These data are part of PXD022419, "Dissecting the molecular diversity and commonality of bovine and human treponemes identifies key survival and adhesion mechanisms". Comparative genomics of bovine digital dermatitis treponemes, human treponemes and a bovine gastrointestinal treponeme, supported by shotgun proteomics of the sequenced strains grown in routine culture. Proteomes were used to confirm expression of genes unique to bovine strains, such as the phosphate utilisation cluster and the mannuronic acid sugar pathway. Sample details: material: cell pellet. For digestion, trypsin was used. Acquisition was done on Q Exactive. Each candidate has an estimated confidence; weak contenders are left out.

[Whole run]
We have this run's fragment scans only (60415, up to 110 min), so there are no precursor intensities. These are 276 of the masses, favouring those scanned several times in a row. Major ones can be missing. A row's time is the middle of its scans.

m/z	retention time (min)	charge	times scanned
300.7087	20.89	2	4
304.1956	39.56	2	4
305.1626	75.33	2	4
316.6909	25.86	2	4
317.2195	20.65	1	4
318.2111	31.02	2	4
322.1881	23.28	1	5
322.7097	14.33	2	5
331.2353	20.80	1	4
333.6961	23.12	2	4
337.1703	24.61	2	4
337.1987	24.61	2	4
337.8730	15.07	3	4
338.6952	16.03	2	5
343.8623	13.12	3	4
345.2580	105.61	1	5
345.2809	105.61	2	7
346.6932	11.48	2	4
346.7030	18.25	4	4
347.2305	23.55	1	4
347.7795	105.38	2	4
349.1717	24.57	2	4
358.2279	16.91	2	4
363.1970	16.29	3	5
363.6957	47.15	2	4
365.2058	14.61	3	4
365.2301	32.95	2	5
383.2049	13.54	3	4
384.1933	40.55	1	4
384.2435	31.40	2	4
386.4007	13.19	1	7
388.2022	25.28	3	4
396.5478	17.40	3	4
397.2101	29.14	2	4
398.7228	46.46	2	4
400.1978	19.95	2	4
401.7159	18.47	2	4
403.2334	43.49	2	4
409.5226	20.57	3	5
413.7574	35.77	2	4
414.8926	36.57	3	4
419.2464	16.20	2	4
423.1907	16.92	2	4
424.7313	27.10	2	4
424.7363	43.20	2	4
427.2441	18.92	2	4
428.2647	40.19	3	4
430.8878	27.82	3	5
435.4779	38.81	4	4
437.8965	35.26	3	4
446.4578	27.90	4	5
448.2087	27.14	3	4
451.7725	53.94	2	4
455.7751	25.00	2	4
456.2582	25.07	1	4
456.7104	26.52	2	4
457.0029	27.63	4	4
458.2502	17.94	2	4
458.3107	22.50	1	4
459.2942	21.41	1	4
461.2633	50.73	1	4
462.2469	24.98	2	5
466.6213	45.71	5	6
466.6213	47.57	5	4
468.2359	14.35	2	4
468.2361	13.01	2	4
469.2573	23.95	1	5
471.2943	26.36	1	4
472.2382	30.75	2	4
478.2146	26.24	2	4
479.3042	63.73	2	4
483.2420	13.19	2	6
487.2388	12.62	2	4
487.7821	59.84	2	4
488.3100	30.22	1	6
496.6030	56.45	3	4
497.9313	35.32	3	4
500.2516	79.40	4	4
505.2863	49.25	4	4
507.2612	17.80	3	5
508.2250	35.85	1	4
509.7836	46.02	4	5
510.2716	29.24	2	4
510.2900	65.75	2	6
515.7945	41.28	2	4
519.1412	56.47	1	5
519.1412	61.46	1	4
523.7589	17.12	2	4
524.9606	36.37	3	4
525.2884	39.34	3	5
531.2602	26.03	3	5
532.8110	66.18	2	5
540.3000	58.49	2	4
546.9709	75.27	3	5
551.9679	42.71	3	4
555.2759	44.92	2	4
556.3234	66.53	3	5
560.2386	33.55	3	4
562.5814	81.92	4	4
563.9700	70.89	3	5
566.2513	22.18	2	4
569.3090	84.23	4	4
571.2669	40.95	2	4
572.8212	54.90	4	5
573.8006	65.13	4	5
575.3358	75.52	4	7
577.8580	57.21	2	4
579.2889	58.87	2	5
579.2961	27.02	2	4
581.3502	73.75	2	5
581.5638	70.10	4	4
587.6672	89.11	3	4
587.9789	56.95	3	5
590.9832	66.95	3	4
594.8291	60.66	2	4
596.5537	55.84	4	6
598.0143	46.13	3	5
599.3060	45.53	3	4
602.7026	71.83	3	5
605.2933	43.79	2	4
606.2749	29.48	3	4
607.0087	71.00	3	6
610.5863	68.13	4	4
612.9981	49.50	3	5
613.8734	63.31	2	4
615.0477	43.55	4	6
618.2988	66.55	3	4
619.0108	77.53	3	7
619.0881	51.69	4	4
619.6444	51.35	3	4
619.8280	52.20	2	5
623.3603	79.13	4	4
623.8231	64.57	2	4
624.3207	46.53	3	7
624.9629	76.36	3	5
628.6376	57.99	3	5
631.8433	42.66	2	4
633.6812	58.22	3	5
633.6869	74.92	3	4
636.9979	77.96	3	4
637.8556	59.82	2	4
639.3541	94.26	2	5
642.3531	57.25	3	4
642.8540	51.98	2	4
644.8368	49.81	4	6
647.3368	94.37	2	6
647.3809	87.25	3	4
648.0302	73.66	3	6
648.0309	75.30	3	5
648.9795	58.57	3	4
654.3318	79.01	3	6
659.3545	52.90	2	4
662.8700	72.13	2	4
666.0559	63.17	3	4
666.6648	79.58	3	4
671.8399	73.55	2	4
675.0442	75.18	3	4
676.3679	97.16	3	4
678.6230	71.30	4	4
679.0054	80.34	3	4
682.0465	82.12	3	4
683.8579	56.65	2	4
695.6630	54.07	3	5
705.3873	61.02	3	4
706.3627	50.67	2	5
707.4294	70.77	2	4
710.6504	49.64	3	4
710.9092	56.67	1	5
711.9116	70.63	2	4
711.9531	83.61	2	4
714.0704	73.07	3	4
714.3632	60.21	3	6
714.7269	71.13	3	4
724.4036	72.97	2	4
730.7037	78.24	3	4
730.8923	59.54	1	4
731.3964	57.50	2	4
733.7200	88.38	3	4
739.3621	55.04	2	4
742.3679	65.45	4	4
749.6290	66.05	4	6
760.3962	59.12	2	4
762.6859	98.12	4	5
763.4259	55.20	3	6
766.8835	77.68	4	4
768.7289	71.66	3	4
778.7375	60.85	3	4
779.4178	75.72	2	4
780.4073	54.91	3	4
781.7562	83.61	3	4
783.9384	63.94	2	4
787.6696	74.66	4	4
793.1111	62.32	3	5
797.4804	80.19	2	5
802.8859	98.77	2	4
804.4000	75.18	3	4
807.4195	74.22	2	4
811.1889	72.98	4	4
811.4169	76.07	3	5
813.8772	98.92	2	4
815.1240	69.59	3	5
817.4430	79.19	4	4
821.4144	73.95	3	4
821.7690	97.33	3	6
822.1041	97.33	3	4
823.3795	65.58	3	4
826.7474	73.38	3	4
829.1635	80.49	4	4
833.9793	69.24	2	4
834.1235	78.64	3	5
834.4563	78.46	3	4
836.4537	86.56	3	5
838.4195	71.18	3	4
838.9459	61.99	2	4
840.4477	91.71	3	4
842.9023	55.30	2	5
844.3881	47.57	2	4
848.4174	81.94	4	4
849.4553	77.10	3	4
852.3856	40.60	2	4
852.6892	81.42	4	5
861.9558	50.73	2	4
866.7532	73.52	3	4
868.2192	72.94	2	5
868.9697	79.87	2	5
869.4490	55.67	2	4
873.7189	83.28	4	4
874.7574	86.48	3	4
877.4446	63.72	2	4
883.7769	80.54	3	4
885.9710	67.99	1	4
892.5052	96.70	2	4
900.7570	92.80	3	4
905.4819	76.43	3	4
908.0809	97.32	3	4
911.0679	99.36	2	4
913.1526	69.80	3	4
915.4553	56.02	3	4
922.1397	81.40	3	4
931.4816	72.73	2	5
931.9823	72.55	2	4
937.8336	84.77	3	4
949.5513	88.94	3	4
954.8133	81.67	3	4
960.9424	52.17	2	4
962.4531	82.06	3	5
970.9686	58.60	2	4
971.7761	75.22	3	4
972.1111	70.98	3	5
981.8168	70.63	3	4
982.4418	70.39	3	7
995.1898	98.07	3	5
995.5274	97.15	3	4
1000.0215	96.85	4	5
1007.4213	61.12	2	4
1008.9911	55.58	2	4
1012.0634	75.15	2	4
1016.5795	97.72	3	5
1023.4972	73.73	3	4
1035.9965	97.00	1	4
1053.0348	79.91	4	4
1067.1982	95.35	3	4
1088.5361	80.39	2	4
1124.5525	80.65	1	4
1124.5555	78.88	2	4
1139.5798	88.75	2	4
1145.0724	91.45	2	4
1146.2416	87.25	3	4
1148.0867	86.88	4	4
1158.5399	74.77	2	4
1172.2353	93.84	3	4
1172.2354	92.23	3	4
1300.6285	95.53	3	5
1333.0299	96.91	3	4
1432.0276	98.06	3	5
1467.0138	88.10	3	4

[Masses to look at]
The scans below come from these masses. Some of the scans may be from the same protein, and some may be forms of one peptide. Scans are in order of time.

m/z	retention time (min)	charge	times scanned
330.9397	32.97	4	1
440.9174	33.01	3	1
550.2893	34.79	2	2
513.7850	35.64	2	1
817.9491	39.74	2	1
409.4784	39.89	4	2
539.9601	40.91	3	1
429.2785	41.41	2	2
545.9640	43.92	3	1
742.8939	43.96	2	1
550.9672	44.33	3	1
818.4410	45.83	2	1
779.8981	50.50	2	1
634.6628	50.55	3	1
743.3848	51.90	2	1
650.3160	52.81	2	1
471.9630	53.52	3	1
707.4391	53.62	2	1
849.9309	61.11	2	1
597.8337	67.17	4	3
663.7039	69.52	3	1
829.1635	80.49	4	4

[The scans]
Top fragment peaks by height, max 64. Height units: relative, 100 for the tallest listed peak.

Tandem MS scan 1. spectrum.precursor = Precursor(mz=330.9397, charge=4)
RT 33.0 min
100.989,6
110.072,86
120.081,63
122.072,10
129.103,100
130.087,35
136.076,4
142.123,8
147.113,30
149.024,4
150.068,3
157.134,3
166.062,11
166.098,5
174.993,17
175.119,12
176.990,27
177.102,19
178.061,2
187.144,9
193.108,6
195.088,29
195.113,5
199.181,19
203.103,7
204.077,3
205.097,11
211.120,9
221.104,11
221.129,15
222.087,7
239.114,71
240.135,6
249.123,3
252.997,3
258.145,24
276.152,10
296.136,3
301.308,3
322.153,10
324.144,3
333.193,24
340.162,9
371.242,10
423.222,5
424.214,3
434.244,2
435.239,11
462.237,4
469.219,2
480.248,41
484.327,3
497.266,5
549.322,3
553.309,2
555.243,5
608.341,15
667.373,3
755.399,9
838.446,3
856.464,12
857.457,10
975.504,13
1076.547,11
Fragment matches: 129.103: y1-H2O; 110.072: immonium H; 239.114: internal TH; 120.081: immonium F; 480.248: y4; 130.087: y1-NH3; 147.113: y1; 333.193: internal FKG; 258.145: y2-H2O; 199.181: a2; 177.102: internal GF-CO; 608.341: y5; 221.129: internal TF-CO; 975.504: y8-H2O; 856.464: y7; 1076.547: y9-H2O; 221.104: internal TH-H2O; 205.097: internal GF; 276.152: y2; 322.153: internal THT-H2O; 340.162: internal THT; 211.120: internal TH-CO; 755.399: y6; 497.266: y8 2+; 423.222: y3; 462.237: y4-H2O; 838.446: y7-H2O; 249.123: internal TF; 434.244: internal TFKG
Hits:
- LITHTFKGFEK (prob. 0.99)
Source protein: NAD(P)-dependent alcohol dehydrogenase (adh, A0A0B7H1Q9, Treponema phagedenis)

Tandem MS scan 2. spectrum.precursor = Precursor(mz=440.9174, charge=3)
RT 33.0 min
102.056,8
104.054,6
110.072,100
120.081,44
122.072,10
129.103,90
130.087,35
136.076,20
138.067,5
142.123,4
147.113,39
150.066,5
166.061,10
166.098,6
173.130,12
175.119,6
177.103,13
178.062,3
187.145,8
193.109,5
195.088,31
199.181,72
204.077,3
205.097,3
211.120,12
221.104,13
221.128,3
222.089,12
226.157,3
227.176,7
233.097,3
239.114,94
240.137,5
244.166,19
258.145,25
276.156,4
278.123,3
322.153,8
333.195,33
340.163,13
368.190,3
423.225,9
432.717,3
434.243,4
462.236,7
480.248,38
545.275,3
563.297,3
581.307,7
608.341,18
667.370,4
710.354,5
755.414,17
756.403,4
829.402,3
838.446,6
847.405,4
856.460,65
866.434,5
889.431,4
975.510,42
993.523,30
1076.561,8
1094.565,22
The same neutral mass as scan 1, in a different charge state and at about the same time. Shared peaks include scan 1's y1, y2, y3, y4, y5, y6 and y7.
Fragment matches: 110.072: immonium H; 239.114: internal TH; 129.103: y1-H2O; 199.181: a2; 856.460: y7; 120.081: immonium F; 975.510: y8-H2O; 147.113: y1; 480.248: y4; 130.087: y1-NH3; 333.195: internal FKG; 993.523: y8; 258.145: y2-H2O; 1094.565: y9; 608.341: y5; 755.414: y6; 340.163: internal THT; 221.104: internal TH-H2O; 177.103: internal GF-CO; 211.120: internal TH-CO; 423.225: y3; 102.056: immonium E; 1076.561: y9-H2O; 322.153: internal THT-H2O; 462.236: y4-H2O; 227.176: b2; 838.446: y7-H2O; 276.156: y2; 434.243: internal TFKG; 205.097: internal GF
Hits:
- LITHTFKGFEK (prob. 0.99)
Source protein: NAD(P)-dependent alcohol dehydrogenase (adh, A0A0B7H1Q9, Treponema phagedenis)

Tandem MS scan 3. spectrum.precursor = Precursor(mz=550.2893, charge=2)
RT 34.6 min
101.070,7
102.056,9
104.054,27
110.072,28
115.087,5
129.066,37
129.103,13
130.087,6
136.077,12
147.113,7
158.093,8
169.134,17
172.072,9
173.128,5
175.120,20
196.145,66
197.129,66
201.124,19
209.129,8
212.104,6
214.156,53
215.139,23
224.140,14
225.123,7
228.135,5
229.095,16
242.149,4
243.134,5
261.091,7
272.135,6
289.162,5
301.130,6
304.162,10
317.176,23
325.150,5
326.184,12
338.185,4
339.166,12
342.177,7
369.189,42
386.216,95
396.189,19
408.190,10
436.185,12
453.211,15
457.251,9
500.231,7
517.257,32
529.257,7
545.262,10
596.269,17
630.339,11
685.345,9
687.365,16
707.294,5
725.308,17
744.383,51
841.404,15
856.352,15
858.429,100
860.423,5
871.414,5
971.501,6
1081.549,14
Fragment matches: 858.429: y9; 386.216: y4; 214.156: a2; 744.383: y8; 369.189: y4-NH3; 517.257: y5; 104.054: immonium M; 175.120: y1; 396.189: b4-NH3; 229.095: internal NGG; 687.365: y7; 453.211: b5-NH3; 841.404: y9-NH3; 224.140: b2-H2O; 339.166: b3-NH3; 630.339: y6; 172.072: internal NG; 158.093: y1-NH3; 101.070: a1; 225.123: b2-NH3; 500.231: y5-NH3; 342.177: internal INGG; 971.501: y10; 212.104: internal PGG; 272.135: y3-NH3; 289.162: y3; 228.135: internal IN; 338.185: b3-H2O; 242.149: b2
Hits:
- QINGGLMPGGR (prob. 0.99)
Source protein: NAD(P)-dependent alcohol dehydrogenase (adh, A0A0B7H1Q9, Treponema phagedenis)

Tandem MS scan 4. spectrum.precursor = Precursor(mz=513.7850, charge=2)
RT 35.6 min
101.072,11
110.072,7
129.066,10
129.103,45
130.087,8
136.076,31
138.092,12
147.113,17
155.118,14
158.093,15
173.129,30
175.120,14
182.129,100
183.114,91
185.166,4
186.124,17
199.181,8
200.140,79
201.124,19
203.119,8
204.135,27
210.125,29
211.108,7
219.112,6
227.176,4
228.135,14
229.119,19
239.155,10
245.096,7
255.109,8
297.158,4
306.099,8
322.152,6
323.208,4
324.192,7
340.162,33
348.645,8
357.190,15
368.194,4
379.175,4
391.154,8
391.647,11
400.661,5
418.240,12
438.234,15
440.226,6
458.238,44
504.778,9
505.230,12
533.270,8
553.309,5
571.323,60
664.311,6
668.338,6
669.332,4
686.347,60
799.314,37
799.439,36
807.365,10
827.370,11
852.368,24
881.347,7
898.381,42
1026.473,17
Fragment matches: 200.140: a2; 686.347: y6; 571.323: y5; 129.103: y1-H2O; 458.238: y4; 799.439: y7; 340.162: y3-NH3; 210.125: b2-H2O; 204.135: y2; 229.119: internal LD; 201.124: internal LD-CO; 186.124: y2-H2O; 147.113: y1; 357.190: y3; 438.234: b4-H2O; 228.135: b2; 101.072: a1; 504.778: p-H2O 2+; 255.109: internal TH(+15.99); 130.087: y1-NH3; 110.072: immonium H; 211.108: b2-NH3; 324.192: b3-NH3; 440.226: y4-H2O; 668.338: y6-H2O; 553.309: y5-H2O; 368.194: internal LTH(+15.99); 323.208: b3-H2O
Hits:
- QVLDLTH(+15.99)GK (prob. 0.90)
Source protein: NAD(P)-dependent alcohol dehydrogenase (adh, A0A0B7H1Q9, Treponema phagedenis)

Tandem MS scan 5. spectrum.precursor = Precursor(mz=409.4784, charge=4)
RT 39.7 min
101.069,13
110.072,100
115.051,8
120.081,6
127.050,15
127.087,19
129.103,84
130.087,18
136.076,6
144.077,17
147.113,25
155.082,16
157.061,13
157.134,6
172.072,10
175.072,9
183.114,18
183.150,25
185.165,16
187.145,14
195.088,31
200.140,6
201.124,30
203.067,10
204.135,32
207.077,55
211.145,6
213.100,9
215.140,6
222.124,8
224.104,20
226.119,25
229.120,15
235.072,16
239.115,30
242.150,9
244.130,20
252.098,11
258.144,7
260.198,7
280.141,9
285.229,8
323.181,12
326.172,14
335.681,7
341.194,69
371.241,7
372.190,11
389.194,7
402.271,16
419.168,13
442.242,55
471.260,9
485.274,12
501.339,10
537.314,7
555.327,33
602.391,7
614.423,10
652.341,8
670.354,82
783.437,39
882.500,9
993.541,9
Fragment matches: 110.072: immonium H; 129.103: y1-H2O; 670.354: y6; 341.194: y3; 442.242: y4; 783.437: y7; 555.327: y5; 204.135: y2; 195.088: internal HG; 239.115: internal TH; 201.124: internal ID-CO; 147.113: y1; 183.150: internal PI-CO; 244.130: internal DK; 127.087: internal GP-CO; 130.087: y1-NH3; 144.077: a2; 155.082: internal GP; 229.120: internal ID; 326.172: internal PID; 187.145: internal LT-CO; 323.181: y3-H2O; 485.274: internal IDKQ; 252.098: b3-NH3; 372.190: internal DKQ; 172.072: b2; 882.500: y8; 471.260: internal DKQV; 993.541: y9-NH3; 652.341: y6-H2O; 537.314: y5-H2O; 335.681: y6 2+; 215.140: internal LT; 211.145: internal PI
Hits:
- NGPIDKQVLDLTHGK (prob. 0.99)
Source protein: NAD(P)-dependent alcohol dehydrogenase (adh, A0A0B7H1Q9, Treponema phagedenis)

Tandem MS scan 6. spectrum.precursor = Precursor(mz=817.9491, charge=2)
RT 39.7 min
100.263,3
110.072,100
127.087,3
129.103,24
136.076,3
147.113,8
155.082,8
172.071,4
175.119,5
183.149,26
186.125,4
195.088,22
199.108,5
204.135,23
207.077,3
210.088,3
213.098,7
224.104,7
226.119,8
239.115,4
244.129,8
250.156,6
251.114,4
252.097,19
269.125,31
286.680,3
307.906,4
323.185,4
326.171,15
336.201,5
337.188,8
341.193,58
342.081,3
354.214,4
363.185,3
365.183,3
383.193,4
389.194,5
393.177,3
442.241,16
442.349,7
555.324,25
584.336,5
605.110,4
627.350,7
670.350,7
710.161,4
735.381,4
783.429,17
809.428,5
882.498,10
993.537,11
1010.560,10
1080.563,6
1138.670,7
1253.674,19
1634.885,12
Same neutral mass as scan 5, in a different charge state and at about the same time. The peaks in common include scan 5's y1, y2, y3, y4, y5, y6, y7 and y8.
Fragment matches: 110.072: immonium H; 341.193: y3; 269.125: b3; 555.324: y5; 129.103: y1-H2O; 204.135: y2; 195.088: internal HG; 1253.674: y11; 252.097: b3-NH3; 783.429: y7; 442.241: y4; 326.171: internal PID; 1634.885: p; 993.537: y9-NH3; 1010.560: y9; 882.498: y8; 155.082: internal GP; 147.113: y1; 244.129: internal DK; 670.350: y6; 1138.670: y10; 627.350: y11 2+; 1080.563: b10; 809.428: p-NH3 2+; 239.115: internal TH; 383.193: internal GPID; 172.071: b2; 323.185: y3-H2O; 186.125: y2-H2O; 735.381: b7-H2O; 251.114: b3-H2O; 127.087: internal GP-CO; 365.183: b4-NH3
Hits:
- NGPIDKQVLDLTHGK (prob. 0.99)
Source protein: NAD(P)-dependent alcohol dehydrogenase (adh, A0A0B7H1Q9, Treponema phagedenis)

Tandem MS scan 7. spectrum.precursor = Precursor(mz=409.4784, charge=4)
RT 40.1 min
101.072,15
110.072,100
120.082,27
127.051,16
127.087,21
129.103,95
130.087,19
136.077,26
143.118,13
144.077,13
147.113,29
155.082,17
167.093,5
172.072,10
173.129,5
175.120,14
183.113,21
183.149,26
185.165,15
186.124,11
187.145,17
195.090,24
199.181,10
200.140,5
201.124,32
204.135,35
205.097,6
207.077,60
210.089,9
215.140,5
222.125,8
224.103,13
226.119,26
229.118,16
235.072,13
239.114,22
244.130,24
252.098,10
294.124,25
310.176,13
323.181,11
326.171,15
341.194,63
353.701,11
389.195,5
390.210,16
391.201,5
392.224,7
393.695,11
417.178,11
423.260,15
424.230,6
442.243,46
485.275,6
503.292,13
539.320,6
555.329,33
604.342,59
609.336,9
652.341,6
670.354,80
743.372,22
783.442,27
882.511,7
Same precursor as scan 5 and at about the same time. The peaks in common include scan 5's y1, y2, y3, y4, y5, y6, y7 and y8.
Fragment matches: 110.072: immonium H; 129.103: y1-H2O; 670.354: y6; 341.194: y3; 442.243: y4; 204.135: y2; 555.329: y5; 147.113: y1; 783.442: y7; 130.087: y1-NH3; 326.171: internal PID; 101.072: immonium Q; 144.077: a2; 186.124: y2-H2O; 323.181: y3-H2O; 172.072: b2; 252.098: b3-NH3; 882.511: y8; 392.224: y7 2+; 652.341: y6-H2O; 424.230: y4-H2O; 485.275: internal IDKQ
Hits:
- NGPIDKQVLDLTHGK (prob. 0.99)
Source protein: NAD(P)-dependent alcohol dehydrogenase (adh, A0A0B7H1Q9, Treponema phagedenis)

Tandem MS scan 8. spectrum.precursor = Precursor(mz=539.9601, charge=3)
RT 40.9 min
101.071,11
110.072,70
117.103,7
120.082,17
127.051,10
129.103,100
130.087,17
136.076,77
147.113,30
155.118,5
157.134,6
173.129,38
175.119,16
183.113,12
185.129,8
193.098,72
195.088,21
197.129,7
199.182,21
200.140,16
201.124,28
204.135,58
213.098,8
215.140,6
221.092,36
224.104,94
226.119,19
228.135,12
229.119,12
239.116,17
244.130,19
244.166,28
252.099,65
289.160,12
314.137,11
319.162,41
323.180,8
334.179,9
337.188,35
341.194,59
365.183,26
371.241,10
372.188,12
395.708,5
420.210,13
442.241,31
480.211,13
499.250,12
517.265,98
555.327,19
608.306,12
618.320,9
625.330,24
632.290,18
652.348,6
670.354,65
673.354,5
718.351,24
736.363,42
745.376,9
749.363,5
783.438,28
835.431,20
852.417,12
Against scan 6, the neutral mass is about 17.03 Da lighter. Recurring here: scan 6's y1, y2, y3, y4, y5, y6 and y7. Moved by the same mass: scan 6's b3 to 252.099.
Fragment matches: 129.103: y1-H2O; 224.104: a3; 110.072: immonium H; 670.354: y6; 252.099: b3; 341.194: y3; 204.135: y2; 736.363: b7; 337.188: a4; 442.241: y4; 147.113: y1; 201.124: internal ID-CO; 783.438: y7; 365.183: b4; 718.351: b7-H2O; 195.088: internal HG; 835.431: b8; 244.130: internal DK; 555.327: y5; 130.087: y1-NH3; 239.116: internal TH; 200.140: internal QV-CO; 480.211: b5; 228.135: internal QV; 372.188: internal DKQ; 229.119: internal ID; 608.306: b6; 101.071: immonium Q; 127.051: a2; 197.129: internal LT-H2O; 215.140: internal LT; 652.348: y6-H2O
Hits:
- N(-17.03)GPIDKQVLDLTHGK (prob. 0.70)
Source protein: NAD(P)-dependent alcohol dehydrogenase (adh, A0A0B7H1Q9, Treponema phagedenis), if the peptide is right

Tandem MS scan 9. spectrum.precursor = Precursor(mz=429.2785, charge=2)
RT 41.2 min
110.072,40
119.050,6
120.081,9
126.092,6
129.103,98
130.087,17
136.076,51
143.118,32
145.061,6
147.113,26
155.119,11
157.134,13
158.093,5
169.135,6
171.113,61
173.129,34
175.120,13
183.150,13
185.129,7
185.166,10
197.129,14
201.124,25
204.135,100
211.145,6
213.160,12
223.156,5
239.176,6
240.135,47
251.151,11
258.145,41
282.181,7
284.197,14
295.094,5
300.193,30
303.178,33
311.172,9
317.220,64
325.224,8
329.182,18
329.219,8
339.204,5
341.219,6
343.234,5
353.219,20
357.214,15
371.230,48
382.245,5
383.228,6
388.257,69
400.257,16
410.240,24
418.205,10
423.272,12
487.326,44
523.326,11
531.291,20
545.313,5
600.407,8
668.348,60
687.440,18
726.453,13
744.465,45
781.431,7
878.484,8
Fragment matches: 204.135: y2; 129.103: y1-H2O; 388.257: y4; 317.220: y3; 171.113: b2; 371.230: b4; 240.135: b3-H2O; 744.465: y8; 487.326: y5; 258.145: b3; 173.129: internal SL-CO; 143.118: a2; 300.193: y3-NH3; 147.113: y1; 201.124: internal SL; 353.219: b4-H2O; 687.440: y7; 130.087: y1-NH3; 357.214: internal GSLV; 284.197: internal LVA; 726.453: y8-H2O; 157.134: internal AI-CO; 213.160: internal LV; 523.326: b6-H2O; 185.166: internal LV-CO; 600.407: y6; 185.129: internal AI; 145.061: internal GS; 341.219: internal VAIG; 343.234: a4
Hits:
- LGSLVAIGK (prob. 0.99)
Source protein: NAD(P)-dependent alcohol dehydrogenase (adh, A0A0B7H1Q9, Treponema phagedenis)

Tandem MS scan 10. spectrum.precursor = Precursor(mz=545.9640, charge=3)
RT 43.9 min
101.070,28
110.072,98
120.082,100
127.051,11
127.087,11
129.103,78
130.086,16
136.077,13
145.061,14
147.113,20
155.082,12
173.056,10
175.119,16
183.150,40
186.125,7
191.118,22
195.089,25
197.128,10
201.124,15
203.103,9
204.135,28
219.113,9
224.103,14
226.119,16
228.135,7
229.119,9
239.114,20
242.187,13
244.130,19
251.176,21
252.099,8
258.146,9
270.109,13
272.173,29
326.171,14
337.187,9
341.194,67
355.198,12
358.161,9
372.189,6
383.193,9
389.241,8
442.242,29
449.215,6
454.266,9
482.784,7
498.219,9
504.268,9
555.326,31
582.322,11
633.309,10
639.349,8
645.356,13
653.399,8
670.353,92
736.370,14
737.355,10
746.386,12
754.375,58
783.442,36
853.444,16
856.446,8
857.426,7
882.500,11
Relative to scan 5, the neutral mass is about 0.99 Da heavier. Recurring here: that scan's y1, y2, y3, y4, y5, y6, y7 and y8. Shifted by that mass: scan 5's b2 to 173.056.
Fragment matches: 110.072: immonium H; 670.353: y6; 129.103: y1-H2O; 341.194: y3; 754.375: b7; 783.442: y7; 555.326: y5; 442.242: y4; 204.135: y2; 101.070: immonium Q; 195.089: internal HG; 147.113: y1; 239.114: internal TH; 244.130: internal DK; 130.086: y1-NH3; 853.444: b8; 201.124: internal ID-CO; 736.370: b7-H2O; 326.171: internal PID; 145.061: a2; 270.109: b3; 355.198: a4; 155.082: internal GP; 127.087: internal GP-CO; 882.500: y8; 582.322: internal PIDKQ; 173.056: b2; 737.355: b7-NH3; 498.219: b5; 454.266: internal PIDK; 383.193: b4; 229.119: internal ID; 252.099: b3-H2O; 228.135: internal QV; 186.125: y2-H2O; 372.189: internal DKQ
Hits:
- N(+0.98)GPIDKQVLDLTHGK (prob. 0.98)
Source protein: NAD(P)-dependent alcohol dehydrogenase (adh, A0A0B7H1Q9, Treponema phagedenis)

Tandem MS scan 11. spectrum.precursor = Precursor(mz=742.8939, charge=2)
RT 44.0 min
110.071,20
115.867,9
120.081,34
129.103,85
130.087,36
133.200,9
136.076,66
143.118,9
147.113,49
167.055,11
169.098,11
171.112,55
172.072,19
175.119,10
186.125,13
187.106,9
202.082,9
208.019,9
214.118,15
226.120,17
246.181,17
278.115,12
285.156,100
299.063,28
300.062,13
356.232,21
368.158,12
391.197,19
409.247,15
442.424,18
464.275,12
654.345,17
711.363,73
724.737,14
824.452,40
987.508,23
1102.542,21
Fragment matches: 285.156: b3; 129.103: y1-H2O; 711.363: y7; 136.076: immonium Y; 171.112: b2; 147.113: y1; 824.452: y8; 130.087: y1-NH3; 987.508: y9; 172.072: internal GN; 391.197: internal NYL; 246.181: y2; 654.345: y6; 409.247: y3; 214.118: internal NV; 186.125: internal NV-CO; 278.115: internal NY; 202.082: internal GSG; 143.118: a2
Hits:
- IGNVNYLGSGTYVK (prob. 0.99)
Source protein: NAD(P)-dependent alcohol dehydrogenase (adh, A0A0B7H1Q9, Treponema phagedenis)

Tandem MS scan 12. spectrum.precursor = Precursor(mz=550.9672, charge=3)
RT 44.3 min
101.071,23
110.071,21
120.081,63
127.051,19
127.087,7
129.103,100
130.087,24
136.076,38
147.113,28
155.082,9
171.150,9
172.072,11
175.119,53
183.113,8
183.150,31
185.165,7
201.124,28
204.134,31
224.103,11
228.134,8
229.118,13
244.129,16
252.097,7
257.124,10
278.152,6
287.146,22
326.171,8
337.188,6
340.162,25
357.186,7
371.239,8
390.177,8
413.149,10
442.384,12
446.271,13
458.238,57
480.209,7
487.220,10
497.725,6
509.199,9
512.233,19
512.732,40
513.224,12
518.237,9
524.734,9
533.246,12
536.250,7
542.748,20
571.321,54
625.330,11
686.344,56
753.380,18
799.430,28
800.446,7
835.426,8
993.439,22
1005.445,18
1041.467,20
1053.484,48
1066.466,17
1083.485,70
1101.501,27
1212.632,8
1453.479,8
Relative to scan 5, the neutral mass is about 16.00 Da heavier. Recurring here: that scan's b2, y1 and y2. Shifted by that mass: scan 5's y3 to 357.186, y4 to 458.238, y5 to 571.321, y6 to 686.344, y7 to 799.430.
Fragment matches: 129.103: y1-H2O; 458.238: y4; 686.344: y6; 571.321: y5; 204.134: y2; 147.113: y1; 799.430: y7; 340.162: y3-NH3; 130.087: y1-NH3; 101.071: immonium Q; 110.071: immonium H; 753.380: b7; 625.330: b6; 172.072: b2; 326.171: internal PID; 835.426: b8-NH3; 480.209: b5-NH3; 357.186: y3; 252.097: b3-NH3
Hits:
- NGPIDKQVLDLTH(+15.99)GK (prob. 0.90)
Source protein: NAD(P)-dependent alcohol dehydrogenase (adh, A0A0B7H1Q9, Treponema phagedenis)

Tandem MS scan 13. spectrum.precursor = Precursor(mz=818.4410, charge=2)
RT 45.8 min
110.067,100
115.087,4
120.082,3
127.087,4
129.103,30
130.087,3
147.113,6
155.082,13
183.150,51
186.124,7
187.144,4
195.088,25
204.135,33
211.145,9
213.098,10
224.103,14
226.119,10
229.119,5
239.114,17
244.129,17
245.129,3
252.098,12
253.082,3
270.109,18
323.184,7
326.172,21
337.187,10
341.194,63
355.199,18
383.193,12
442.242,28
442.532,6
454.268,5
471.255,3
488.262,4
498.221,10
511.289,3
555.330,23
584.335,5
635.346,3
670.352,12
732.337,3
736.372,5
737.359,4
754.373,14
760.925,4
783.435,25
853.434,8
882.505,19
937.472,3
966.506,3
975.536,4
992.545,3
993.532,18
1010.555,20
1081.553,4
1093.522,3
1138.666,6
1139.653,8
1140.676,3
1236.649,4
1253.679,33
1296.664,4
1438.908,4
The same neutral mass as scan 10, at another charge, but 2 min later. The peaks in common include that scan's y1, y2, y3, y4, y5, y6, y7 and y8.
Fragment matches: 341.194: y3; 183.150: internal PI-CO; 204.135: y2; 1253.679: y11; 129.103: y1-H2O; 442.242: y4; 783.435: y7; 195.088: internal HG; 555.330: y5; 326.172: internal PID; 1010.555: y9; 882.505: y8; 355.199: a4; 993.532: y9-NH3; 270.109: b3; 239.114: internal TH; 244.129: internal DK; 754.373: b7; 155.082: internal GP; 383.193: b4; 670.352: y6; 252.098: b3-H2O; 498.221: b5; 211.145: internal PI; 853.434: b8; 186.124: y2-H2O; 323.184: y3-H2O; 1138.666: y10; 147.113: y1; 229.119: internal ID; 736.372: b7-H2O; 454.268: internal PIDK; 1081.553: b10; 127.087: internal GP-CO; 1236.649: y11-NH3; 760.925: y14 2+; 130.087: y1-NH3; 992.545: y9-H2O; 253.082: b3-NH3; 471.255: internal DKQV
Hits:
- N(+0.98)GPIDKQVLDLTHGK (prob. 0.99)
Source protein: NAD(P)-dependent alcohol dehydrogenase (adh, A0A0B7H1Q9, Treponema phagedenis)

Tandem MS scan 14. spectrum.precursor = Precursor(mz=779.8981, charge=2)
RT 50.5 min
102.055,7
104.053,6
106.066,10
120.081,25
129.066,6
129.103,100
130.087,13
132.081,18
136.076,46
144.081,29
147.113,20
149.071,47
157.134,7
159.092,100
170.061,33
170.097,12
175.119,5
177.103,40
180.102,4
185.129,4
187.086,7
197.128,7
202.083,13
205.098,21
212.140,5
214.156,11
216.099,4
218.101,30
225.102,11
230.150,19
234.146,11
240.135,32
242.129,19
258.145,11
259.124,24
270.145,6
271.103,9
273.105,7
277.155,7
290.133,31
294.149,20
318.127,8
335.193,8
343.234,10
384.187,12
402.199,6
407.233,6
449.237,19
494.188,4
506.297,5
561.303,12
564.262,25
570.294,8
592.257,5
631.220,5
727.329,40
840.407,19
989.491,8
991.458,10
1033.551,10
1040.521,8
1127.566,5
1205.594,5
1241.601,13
Fragment matches: 129.103: y1-H2O; 136.076: immonium Y; 177.103: a2; 120.081: immonium F; 205.098: b2; 147.113: y1; 294.149: y2; 230.150: y2-CH4SO; 130.087: y1-NH3; 561.303: b5; 343.234: y3-CH4SO; 570.294: y4; 989.491: b9; 102.055: immonium E; 187.086: b2-H2O; 407.233: y3; 104.053: immonium M; 506.297: y4-CH4SO
Hits:
- GFEKVEDALYLM(+15.99)K (prob. 0.99)
Source protein: NAD(P)-dependent alcohol dehydrogenase (adh, A0A0B7H1Q9, Treponema phagedenis)
Looks chimeric with: WMNSSLIYDNTSK (2+), giving 234.146: y2; 318.127: b2; 335.193: y3; 449.237: y4; 564.262: y5; 727.329: y6; 840.407: y7; 1127.566: y10; 1241.601: y11

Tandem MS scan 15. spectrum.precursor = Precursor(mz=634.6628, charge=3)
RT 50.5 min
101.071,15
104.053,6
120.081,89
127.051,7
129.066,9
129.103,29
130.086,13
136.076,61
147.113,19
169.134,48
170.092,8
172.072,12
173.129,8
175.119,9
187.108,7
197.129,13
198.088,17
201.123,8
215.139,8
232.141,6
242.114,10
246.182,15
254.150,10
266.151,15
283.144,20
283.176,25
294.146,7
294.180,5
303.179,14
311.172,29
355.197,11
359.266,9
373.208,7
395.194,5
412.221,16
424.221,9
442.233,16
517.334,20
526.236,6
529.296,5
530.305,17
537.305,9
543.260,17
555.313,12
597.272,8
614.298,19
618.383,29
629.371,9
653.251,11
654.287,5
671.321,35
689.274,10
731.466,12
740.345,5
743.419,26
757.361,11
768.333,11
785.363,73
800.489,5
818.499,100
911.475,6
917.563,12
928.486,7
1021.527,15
Fragment matches: 120.081: immonium F; 136.076: immonium Y; 129.103: y1-H2O; 283.144: a2; 147.113: y1; 1021.527: y9; 130.086: y1-NH3; 529.296: y5
Hits:
- FYGATDIISYKNGPIDK (prob. 0.60)
Source protein: NAD(P)-dependent alcohol dehydrogenase (adh, A0A0B7H1Q9, Treponema phagedenis), if the peptide is right

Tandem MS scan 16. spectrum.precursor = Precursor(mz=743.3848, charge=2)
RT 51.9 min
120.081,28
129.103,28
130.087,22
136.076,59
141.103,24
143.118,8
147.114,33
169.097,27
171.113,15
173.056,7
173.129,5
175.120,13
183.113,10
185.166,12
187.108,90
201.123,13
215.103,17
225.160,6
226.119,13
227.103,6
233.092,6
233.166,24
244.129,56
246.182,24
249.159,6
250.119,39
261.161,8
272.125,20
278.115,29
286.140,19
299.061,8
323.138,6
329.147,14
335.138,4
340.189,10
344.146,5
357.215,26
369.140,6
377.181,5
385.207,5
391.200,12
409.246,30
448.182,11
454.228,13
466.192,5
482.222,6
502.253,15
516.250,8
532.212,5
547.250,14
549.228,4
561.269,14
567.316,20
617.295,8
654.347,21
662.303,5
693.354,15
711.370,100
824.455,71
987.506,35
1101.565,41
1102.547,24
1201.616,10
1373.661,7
Against scan 11, the neutral mass is about 0.98 Da heavier. Recurring here: scan 11's b2, y1, y2, y3, y6, y7 and y8. Shifted by that mass: scan 11's b3 to 286.140.
Fragment matches: 711.370: y7; 187.108: internal N(+0.98)V-CO; 824.455: y8; 136.076: immonium Y; 1101.565: y10; 250.119: internal NY-CO; 147.114: y1; 409.246: y3; 278.115: internal NY; 129.103: y1-H2O; 357.215: a4; 246.182: y2; 130.087: y1-NH3; 654.347: y6; 272.125: internal GN(+0.98)V; 567.316: y5; 286.140: b3; 215.103: internal N(+0.98)V; 693.354: y7-H2O; 171.113: b2; 329.147: internal N(+0.98)VN; 391.200: internal NYL; 143.118: a2; 173.056: internal GN(+0.98); 482.222: b5-NH3; 377.181: internal VNY; 385.207: b4
Hits:
- IGN(+0.98)VNYLGSGTYVK (prob. 0.98)
Source protein: NAD(P)-dependent alcohol dehydrogenase (adh, A0A0B7H1Q9, Treponema phagedenis)

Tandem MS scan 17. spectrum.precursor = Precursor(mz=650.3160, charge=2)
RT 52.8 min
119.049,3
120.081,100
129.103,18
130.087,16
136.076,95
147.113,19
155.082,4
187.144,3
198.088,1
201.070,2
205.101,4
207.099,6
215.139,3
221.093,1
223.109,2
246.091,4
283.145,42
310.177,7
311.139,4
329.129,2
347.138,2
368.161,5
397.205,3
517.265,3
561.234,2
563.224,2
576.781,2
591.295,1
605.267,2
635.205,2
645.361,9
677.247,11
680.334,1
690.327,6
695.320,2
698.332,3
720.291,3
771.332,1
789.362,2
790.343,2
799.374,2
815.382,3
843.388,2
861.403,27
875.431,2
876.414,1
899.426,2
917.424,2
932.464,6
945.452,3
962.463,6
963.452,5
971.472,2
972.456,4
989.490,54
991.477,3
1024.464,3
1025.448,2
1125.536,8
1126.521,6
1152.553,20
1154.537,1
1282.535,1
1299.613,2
Fragment matches: 120.081: immonium F; 136.076: immonium Y; 989.490: y9; 283.145: a2; 1152.553: y10; 147.113: y1; 129.103: y1-H2O; 130.087: y1-NH3; 677.247: b6; 310.177: y2; 932.464: y8; 368.161: b3; 311.139: b2; 972.456: b9-H2O; 397.205: y3; 790.343: b7; 971.472: y9-H2O; 576.781: y10 2+; 221.093: internal YG
Hits:
- FYGATDIISYK and a sodium ion in place of a proton (+21.982 Da), position not fixed by the fragments (prob. 0.90)
Source protein: NAD(P)-dependent alcohol dehydrogenase (adh, A0A0B7H1Q9, Treponema phagedenis)

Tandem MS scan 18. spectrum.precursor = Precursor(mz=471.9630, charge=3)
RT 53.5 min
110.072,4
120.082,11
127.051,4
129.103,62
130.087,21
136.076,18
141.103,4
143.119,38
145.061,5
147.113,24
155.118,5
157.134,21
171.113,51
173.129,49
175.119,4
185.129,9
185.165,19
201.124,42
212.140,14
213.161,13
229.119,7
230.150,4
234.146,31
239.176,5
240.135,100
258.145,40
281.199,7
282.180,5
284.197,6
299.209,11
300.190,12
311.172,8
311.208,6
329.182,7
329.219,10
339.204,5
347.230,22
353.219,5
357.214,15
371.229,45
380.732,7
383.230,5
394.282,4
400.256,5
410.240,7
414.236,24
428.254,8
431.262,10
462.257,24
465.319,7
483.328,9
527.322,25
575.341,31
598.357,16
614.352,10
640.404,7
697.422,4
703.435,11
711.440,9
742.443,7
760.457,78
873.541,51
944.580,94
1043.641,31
Against scan 9, the neutral mass is about 556.32 Da heavier. The peaks in common include scan 9's b2, b3, b4 and y1. Moved by the same mass: scan 9's y2 to 760.457 (y7 here), y3 to 873.541 (y8 here), y4 to 944.580 (y9 here), y5 to 1043.641 (y10 here).
Fragment matches: 240.135: b3-H2O; 944.580: y9; 760.457: y7; 129.103: y1-H2O; 171.113: b2; 873.541: y8; 173.129: internal SL-CO; 371.229: b4; 201.124: internal SL; 258.145: b3; 143.119: a2; 575.341: y5; 234.146: y2; 1043.641: y10; 414.236: internal GKLD; 147.113: y1; 462.257: y4; 347.230: y3; 130.087: y1-NH3; 157.134: internal AI-CO; 185.165: internal LV-CO; 357.214: internal KLD; 213.161: internal LV; 300.190: internal SLV; 299.209: internal IGK; 703.435: y6; 329.219: y3-H2O; 711.440: b8; 185.129: internal AI; 229.119: internal LD; 742.443: y7-H2O; 380.732: y7 2+; 284.197: internal LVA; 282.180: internal SLV-H2O; 145.061: internal GS; 353.219: b4-H2O; 230.150: a3; 127.051: internal GS-H2O
Hits:
- LGSLVAIGKLDLSK (prob. 0.99)
Source protein: NAD(P)-dependent alcohol dehydrogenase (adh, A0A0B7H1Q9, Treponema phagedenis)

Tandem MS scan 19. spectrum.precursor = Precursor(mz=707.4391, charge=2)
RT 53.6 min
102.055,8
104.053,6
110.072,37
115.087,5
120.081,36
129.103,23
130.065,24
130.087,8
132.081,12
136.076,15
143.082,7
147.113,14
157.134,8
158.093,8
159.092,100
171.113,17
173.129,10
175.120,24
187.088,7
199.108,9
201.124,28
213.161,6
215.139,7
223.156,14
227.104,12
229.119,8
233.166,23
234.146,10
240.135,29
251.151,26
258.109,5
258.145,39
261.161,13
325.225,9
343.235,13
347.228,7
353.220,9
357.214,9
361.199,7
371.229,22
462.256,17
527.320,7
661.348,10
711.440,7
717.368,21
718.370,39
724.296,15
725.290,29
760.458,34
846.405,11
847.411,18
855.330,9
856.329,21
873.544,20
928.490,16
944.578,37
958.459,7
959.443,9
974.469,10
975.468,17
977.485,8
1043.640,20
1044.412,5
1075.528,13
The same neutral mass as scan 18, at another charge and at about the same time. The peaks in common include scan 18's y1, y2, y3, y4, y7, y8, y9 and y10.
Fragment matches: 258.145: b3; 944.578: y9; 760.458: y7; 240.135: b3-H2O; 129.103: y1-H2O; 371.229: b4; 873.544: y8; 1043.640: y10; 171.113: b2; 462.256: y4; 147.113: y1; 343.235: a4; 234.146: y2; 353.220: b4-H2O; 357.214: internal KLD; 130.087: y1-NH3; 347.228: y3; 711.440: b8
Hits:
- LGSLVAIGKLDLSK (prob. 0.99)
Source protein: NAD(P)-dependent alcohol dehydrogenase (adh, A0A0B7H1Q9, Treponema phagedenis)

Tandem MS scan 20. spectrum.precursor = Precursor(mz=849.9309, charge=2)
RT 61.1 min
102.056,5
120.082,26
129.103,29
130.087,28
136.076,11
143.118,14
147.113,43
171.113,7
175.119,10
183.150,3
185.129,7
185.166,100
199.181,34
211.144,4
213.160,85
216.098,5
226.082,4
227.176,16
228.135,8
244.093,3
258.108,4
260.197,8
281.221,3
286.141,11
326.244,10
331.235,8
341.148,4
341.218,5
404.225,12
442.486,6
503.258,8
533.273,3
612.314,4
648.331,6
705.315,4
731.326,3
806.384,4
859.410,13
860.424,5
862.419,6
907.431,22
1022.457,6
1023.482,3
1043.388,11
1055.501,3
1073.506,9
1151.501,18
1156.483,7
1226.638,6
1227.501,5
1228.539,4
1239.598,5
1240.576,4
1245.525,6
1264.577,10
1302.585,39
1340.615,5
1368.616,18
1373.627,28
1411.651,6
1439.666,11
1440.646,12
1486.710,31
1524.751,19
Fragment matches: 185.166: a2; 213.160: b2; 147.113: y1; 1302.585: y12; 199.181: internal II-CO; 1486.710: y14; 129.103: y1-H2O; 130.087: y1-NH3; 1373.627: y13; 120.082: immonium F; 1368.616: b13; 227.176: internal II; 859.410: y7; 1439.666: b14; 326.244: b3; 1073.506: y9; 260.197: y2; 331.235: y3; 185.129: internal IA; 1239.598: b12; 102.056: immonium E; 1228.539: y11-NH3; 1055.501: y9-H2O
Hits:
- VIIAGGDVDTFEEAIK plus a sodium ion in place of a proton (+21.982 Da), site not determined (prob. 0.90)
Source protein: NAD(P)-dependent alcohol dehydrogenase (adh, A0A0B7H1Q9, Treponema phagedenis)

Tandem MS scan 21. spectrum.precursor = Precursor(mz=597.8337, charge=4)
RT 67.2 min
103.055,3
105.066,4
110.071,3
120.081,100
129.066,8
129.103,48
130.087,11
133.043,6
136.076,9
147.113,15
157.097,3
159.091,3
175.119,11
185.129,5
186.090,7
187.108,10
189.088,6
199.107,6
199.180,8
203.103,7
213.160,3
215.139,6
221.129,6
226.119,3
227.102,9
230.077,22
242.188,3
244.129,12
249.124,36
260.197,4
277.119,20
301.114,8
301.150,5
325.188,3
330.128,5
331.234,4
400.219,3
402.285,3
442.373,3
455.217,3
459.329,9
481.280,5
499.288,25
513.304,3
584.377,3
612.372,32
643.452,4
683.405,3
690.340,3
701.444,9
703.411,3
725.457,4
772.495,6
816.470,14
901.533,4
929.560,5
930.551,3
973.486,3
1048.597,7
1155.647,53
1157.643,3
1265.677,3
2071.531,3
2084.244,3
Relative to scan 20, this peptide measures about 689.46 Da heavier. Recurring here: that scan's y1, y2 and y3.
Fragment matches: 120.081: immonium F; 129.103: a2; 249.124: internal TF; 612.372: b6; 499.288: b5; 230.077: internal GGD; 147.113: y1; 244.129: a3; 130.087: y1-NH3; 459.329: y4; 129.066: internal AG; 301.114: internal AGGD; 1048.597: y9; 221.129: internal TF-CO; 772.495: y7; 330.128: internal DVD; 185.129: internal IA; 481.280: b5-H2O; 643.452: y6; 331.234: y3; 260.197: y2; 725.457: b7; 901.533: y8; 242.188: y2-H2O; 213.160: internal VI; 157.097: b2; 1157.643: y22-NH3 2+; 584.377: a6; 400.219: b4
Hits:
- GVDKVIIAGGDVDTFEEAIKALK (prob. 0.99)
Source protein: NAD(P)-dependent alcohol dehydrogenase (adh, A0A0B7H1Q9, Treponema phagedenis)
Looks chimeric with: FEISC(+57.02)PELDWLVKR (3+), giving 175.119: y1; 277.119: b2; 402.285: y3; 701.444: y5; 816.470: y6; 929.560: y7; 1155.647: y9

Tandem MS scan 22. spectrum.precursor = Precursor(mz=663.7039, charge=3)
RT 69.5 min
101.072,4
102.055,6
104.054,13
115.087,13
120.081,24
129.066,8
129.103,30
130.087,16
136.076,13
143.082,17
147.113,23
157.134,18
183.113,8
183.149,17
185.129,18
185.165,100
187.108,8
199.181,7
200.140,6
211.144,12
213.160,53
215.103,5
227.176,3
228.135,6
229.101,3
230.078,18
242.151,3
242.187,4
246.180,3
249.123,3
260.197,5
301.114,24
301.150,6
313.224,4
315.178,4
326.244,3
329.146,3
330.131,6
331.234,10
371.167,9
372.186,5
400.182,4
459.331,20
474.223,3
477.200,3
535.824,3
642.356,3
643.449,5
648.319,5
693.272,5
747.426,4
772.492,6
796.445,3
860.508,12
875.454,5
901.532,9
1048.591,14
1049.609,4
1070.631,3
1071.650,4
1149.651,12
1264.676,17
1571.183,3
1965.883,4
Compared with scan 21, the neutral mass is about 399.22 Da lighter. Recurring here: scan 21's y1, y2, y3, y4, y6, y7, y8 and y9. Shifted by that mass: scan 21's b6 to 213.160 (b2 here), b7 to 326.244 (b3 here).
Fragment matches: 185.165: a2; 213.160: b2; 129.103: y1-H2O; 301.114: internal AGGD; 120.081: immonium F; 147.113: y1; 459.331: y4; 157.134: internal IA-CO; 230.078: internal GGD; 185.129: internal IA; 1264.676: y11; 130.087: y1-NH3; 1048.591: y9; 1149.651: y10; 331.234: y3; 901.532: y8; 129.066: internal AG; 187.108: internal DV-CO; 199.181: internal II-CO; 200.140: internal KA; 772.492: y7; 330.131: internal DVD; 102.055: immonium E; 260.197: y2; 215.103: internal DV; 643.449: y6; 101.072: internal AG-CO; 313.224: y3-H2O; 242.187: y2-H2O; 242.151: internal IAG; 227.176: internal II; 326.244: b3; 477.200: internal FEEA; 249.123: internal TF; 329.146: internal GGDV
Hits:
- VIIAGGDVDTFEEAIKALK (prob. 0.99)
Source protein: NAD(P)-dependent alcohol dehydrogenase (adh, A0A0B7H1Q9, Treponema phagedenis)

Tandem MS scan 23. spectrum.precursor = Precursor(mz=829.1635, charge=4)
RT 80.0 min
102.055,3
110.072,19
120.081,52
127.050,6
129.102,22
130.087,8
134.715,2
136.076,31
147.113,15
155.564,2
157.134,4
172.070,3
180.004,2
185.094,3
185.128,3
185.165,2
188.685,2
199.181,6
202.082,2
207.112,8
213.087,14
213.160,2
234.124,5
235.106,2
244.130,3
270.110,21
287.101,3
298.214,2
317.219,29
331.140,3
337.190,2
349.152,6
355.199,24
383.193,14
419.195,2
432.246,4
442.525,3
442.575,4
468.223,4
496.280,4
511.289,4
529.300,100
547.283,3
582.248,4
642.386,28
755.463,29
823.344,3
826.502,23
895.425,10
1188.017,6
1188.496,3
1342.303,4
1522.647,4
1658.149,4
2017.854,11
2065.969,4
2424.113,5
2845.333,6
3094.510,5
Fragment matches: 529.300: y5; 120.081: immonium F; 317.219: y3; 755.463: y7; 642.386: y6; 826.502: y8; 129.102: y1-H2O; 270.110: internal PDG; 110.072: immonium H; 147.113: y1; 383.193: internal IPDG; 213.087: internal PD; 895.425: b8; 130.087: y1-NH3; 207.112: a2; 1188.017: b21 2+; 349.152: b3; 157.134: internal LA-CO; 432.246: y4; 511.289: y5-H2O; 185.094: internal PD-CO; 172.070: internal GN; 185.128: internal LA; 331.140: b3-H2O; 244.130: internal KD; 287.101: internal DGN; 102.055: immonium E; 235.106: b2; 419.195: internal DGVF; 298.214: internal LAL; 202.082: internal SN
Hits:
- FSNFKDGVFSEFFHVNDADGNLALIPDGIK (prob. 0.90)
Source protein: NAD(P)-dependent alcohol dehydrogenase (adh, A0A0B7H1Q9, Treponema phagedenis)

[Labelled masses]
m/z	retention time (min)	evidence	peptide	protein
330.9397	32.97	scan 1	LITHTFKGFEK	adh
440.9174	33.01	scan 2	LITHTFKGFEK	adh
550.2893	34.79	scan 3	QINGGLMPGGR	adh
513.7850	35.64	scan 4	QVLDLTH(+15.99)GK	adh
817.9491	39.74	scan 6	NGPIDKQVLDLTHGK	adh
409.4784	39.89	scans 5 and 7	NGPIDKQVLDLTHGK	adh
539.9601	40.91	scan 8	N(-17.03)GPIDKQVLDLTHGK (uncertain)	adh, if the peptide is right
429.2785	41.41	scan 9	LGSLVAIGK	adh
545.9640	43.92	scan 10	N(+0.98)GPIDKQVLDLTHGK	adh
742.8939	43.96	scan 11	IGNVNYLGSGTYVK	adh
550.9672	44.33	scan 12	NGPIDKQVLDLTH(+15.99)GK	adh
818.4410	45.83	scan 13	N(+0.98)GPIDKQVLDLTHGK	adh
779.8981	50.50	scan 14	GFEKVEDALYLM(+15.99)K	adh
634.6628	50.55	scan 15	FYGATDIISYKNGPIDK (uncertain)	adh, if the peptide is right
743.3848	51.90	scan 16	IGN(+0.98)VNYLGSGTYVK	adh
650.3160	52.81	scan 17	FYGATDIISYK and a sodium ion in place of a proton (+21.982 Da), position not fixed by the fragments	adh
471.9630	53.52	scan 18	LGSLVAIGKLDLSK	adh
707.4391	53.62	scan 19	LGSLVAIGKLDLSK	adh
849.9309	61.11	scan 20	VIIAGGDVDTFEEAIK plus a sodium ion in place of a proton (+21.982 Da), site not determined	adh
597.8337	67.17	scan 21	GVDKVIIAGGDVDTFEEAIKALK	adh
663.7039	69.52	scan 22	VIIAGGDVDTFEEAIKALK	adh
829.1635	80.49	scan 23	FSNFKDGVFSEFFHVNDADGNLALIPDGIK	adh

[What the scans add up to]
- Scans 1, 2, 3, 4, 5, 6, 7, 9, 10, 11, 12, 13, 14, 16, 17, 18, 19, 20, 21, 22 and 23: 13 peptides of NAD(P)-dependent alcohol dehydrogenase (adh, A0A0B7H1Q9, Treponema phagedenis). These scans cover residues 112-141, 209-257, 262-275, 289-299 and 305-338 of its 351 residues. Scans 8 and 15 may belong here too.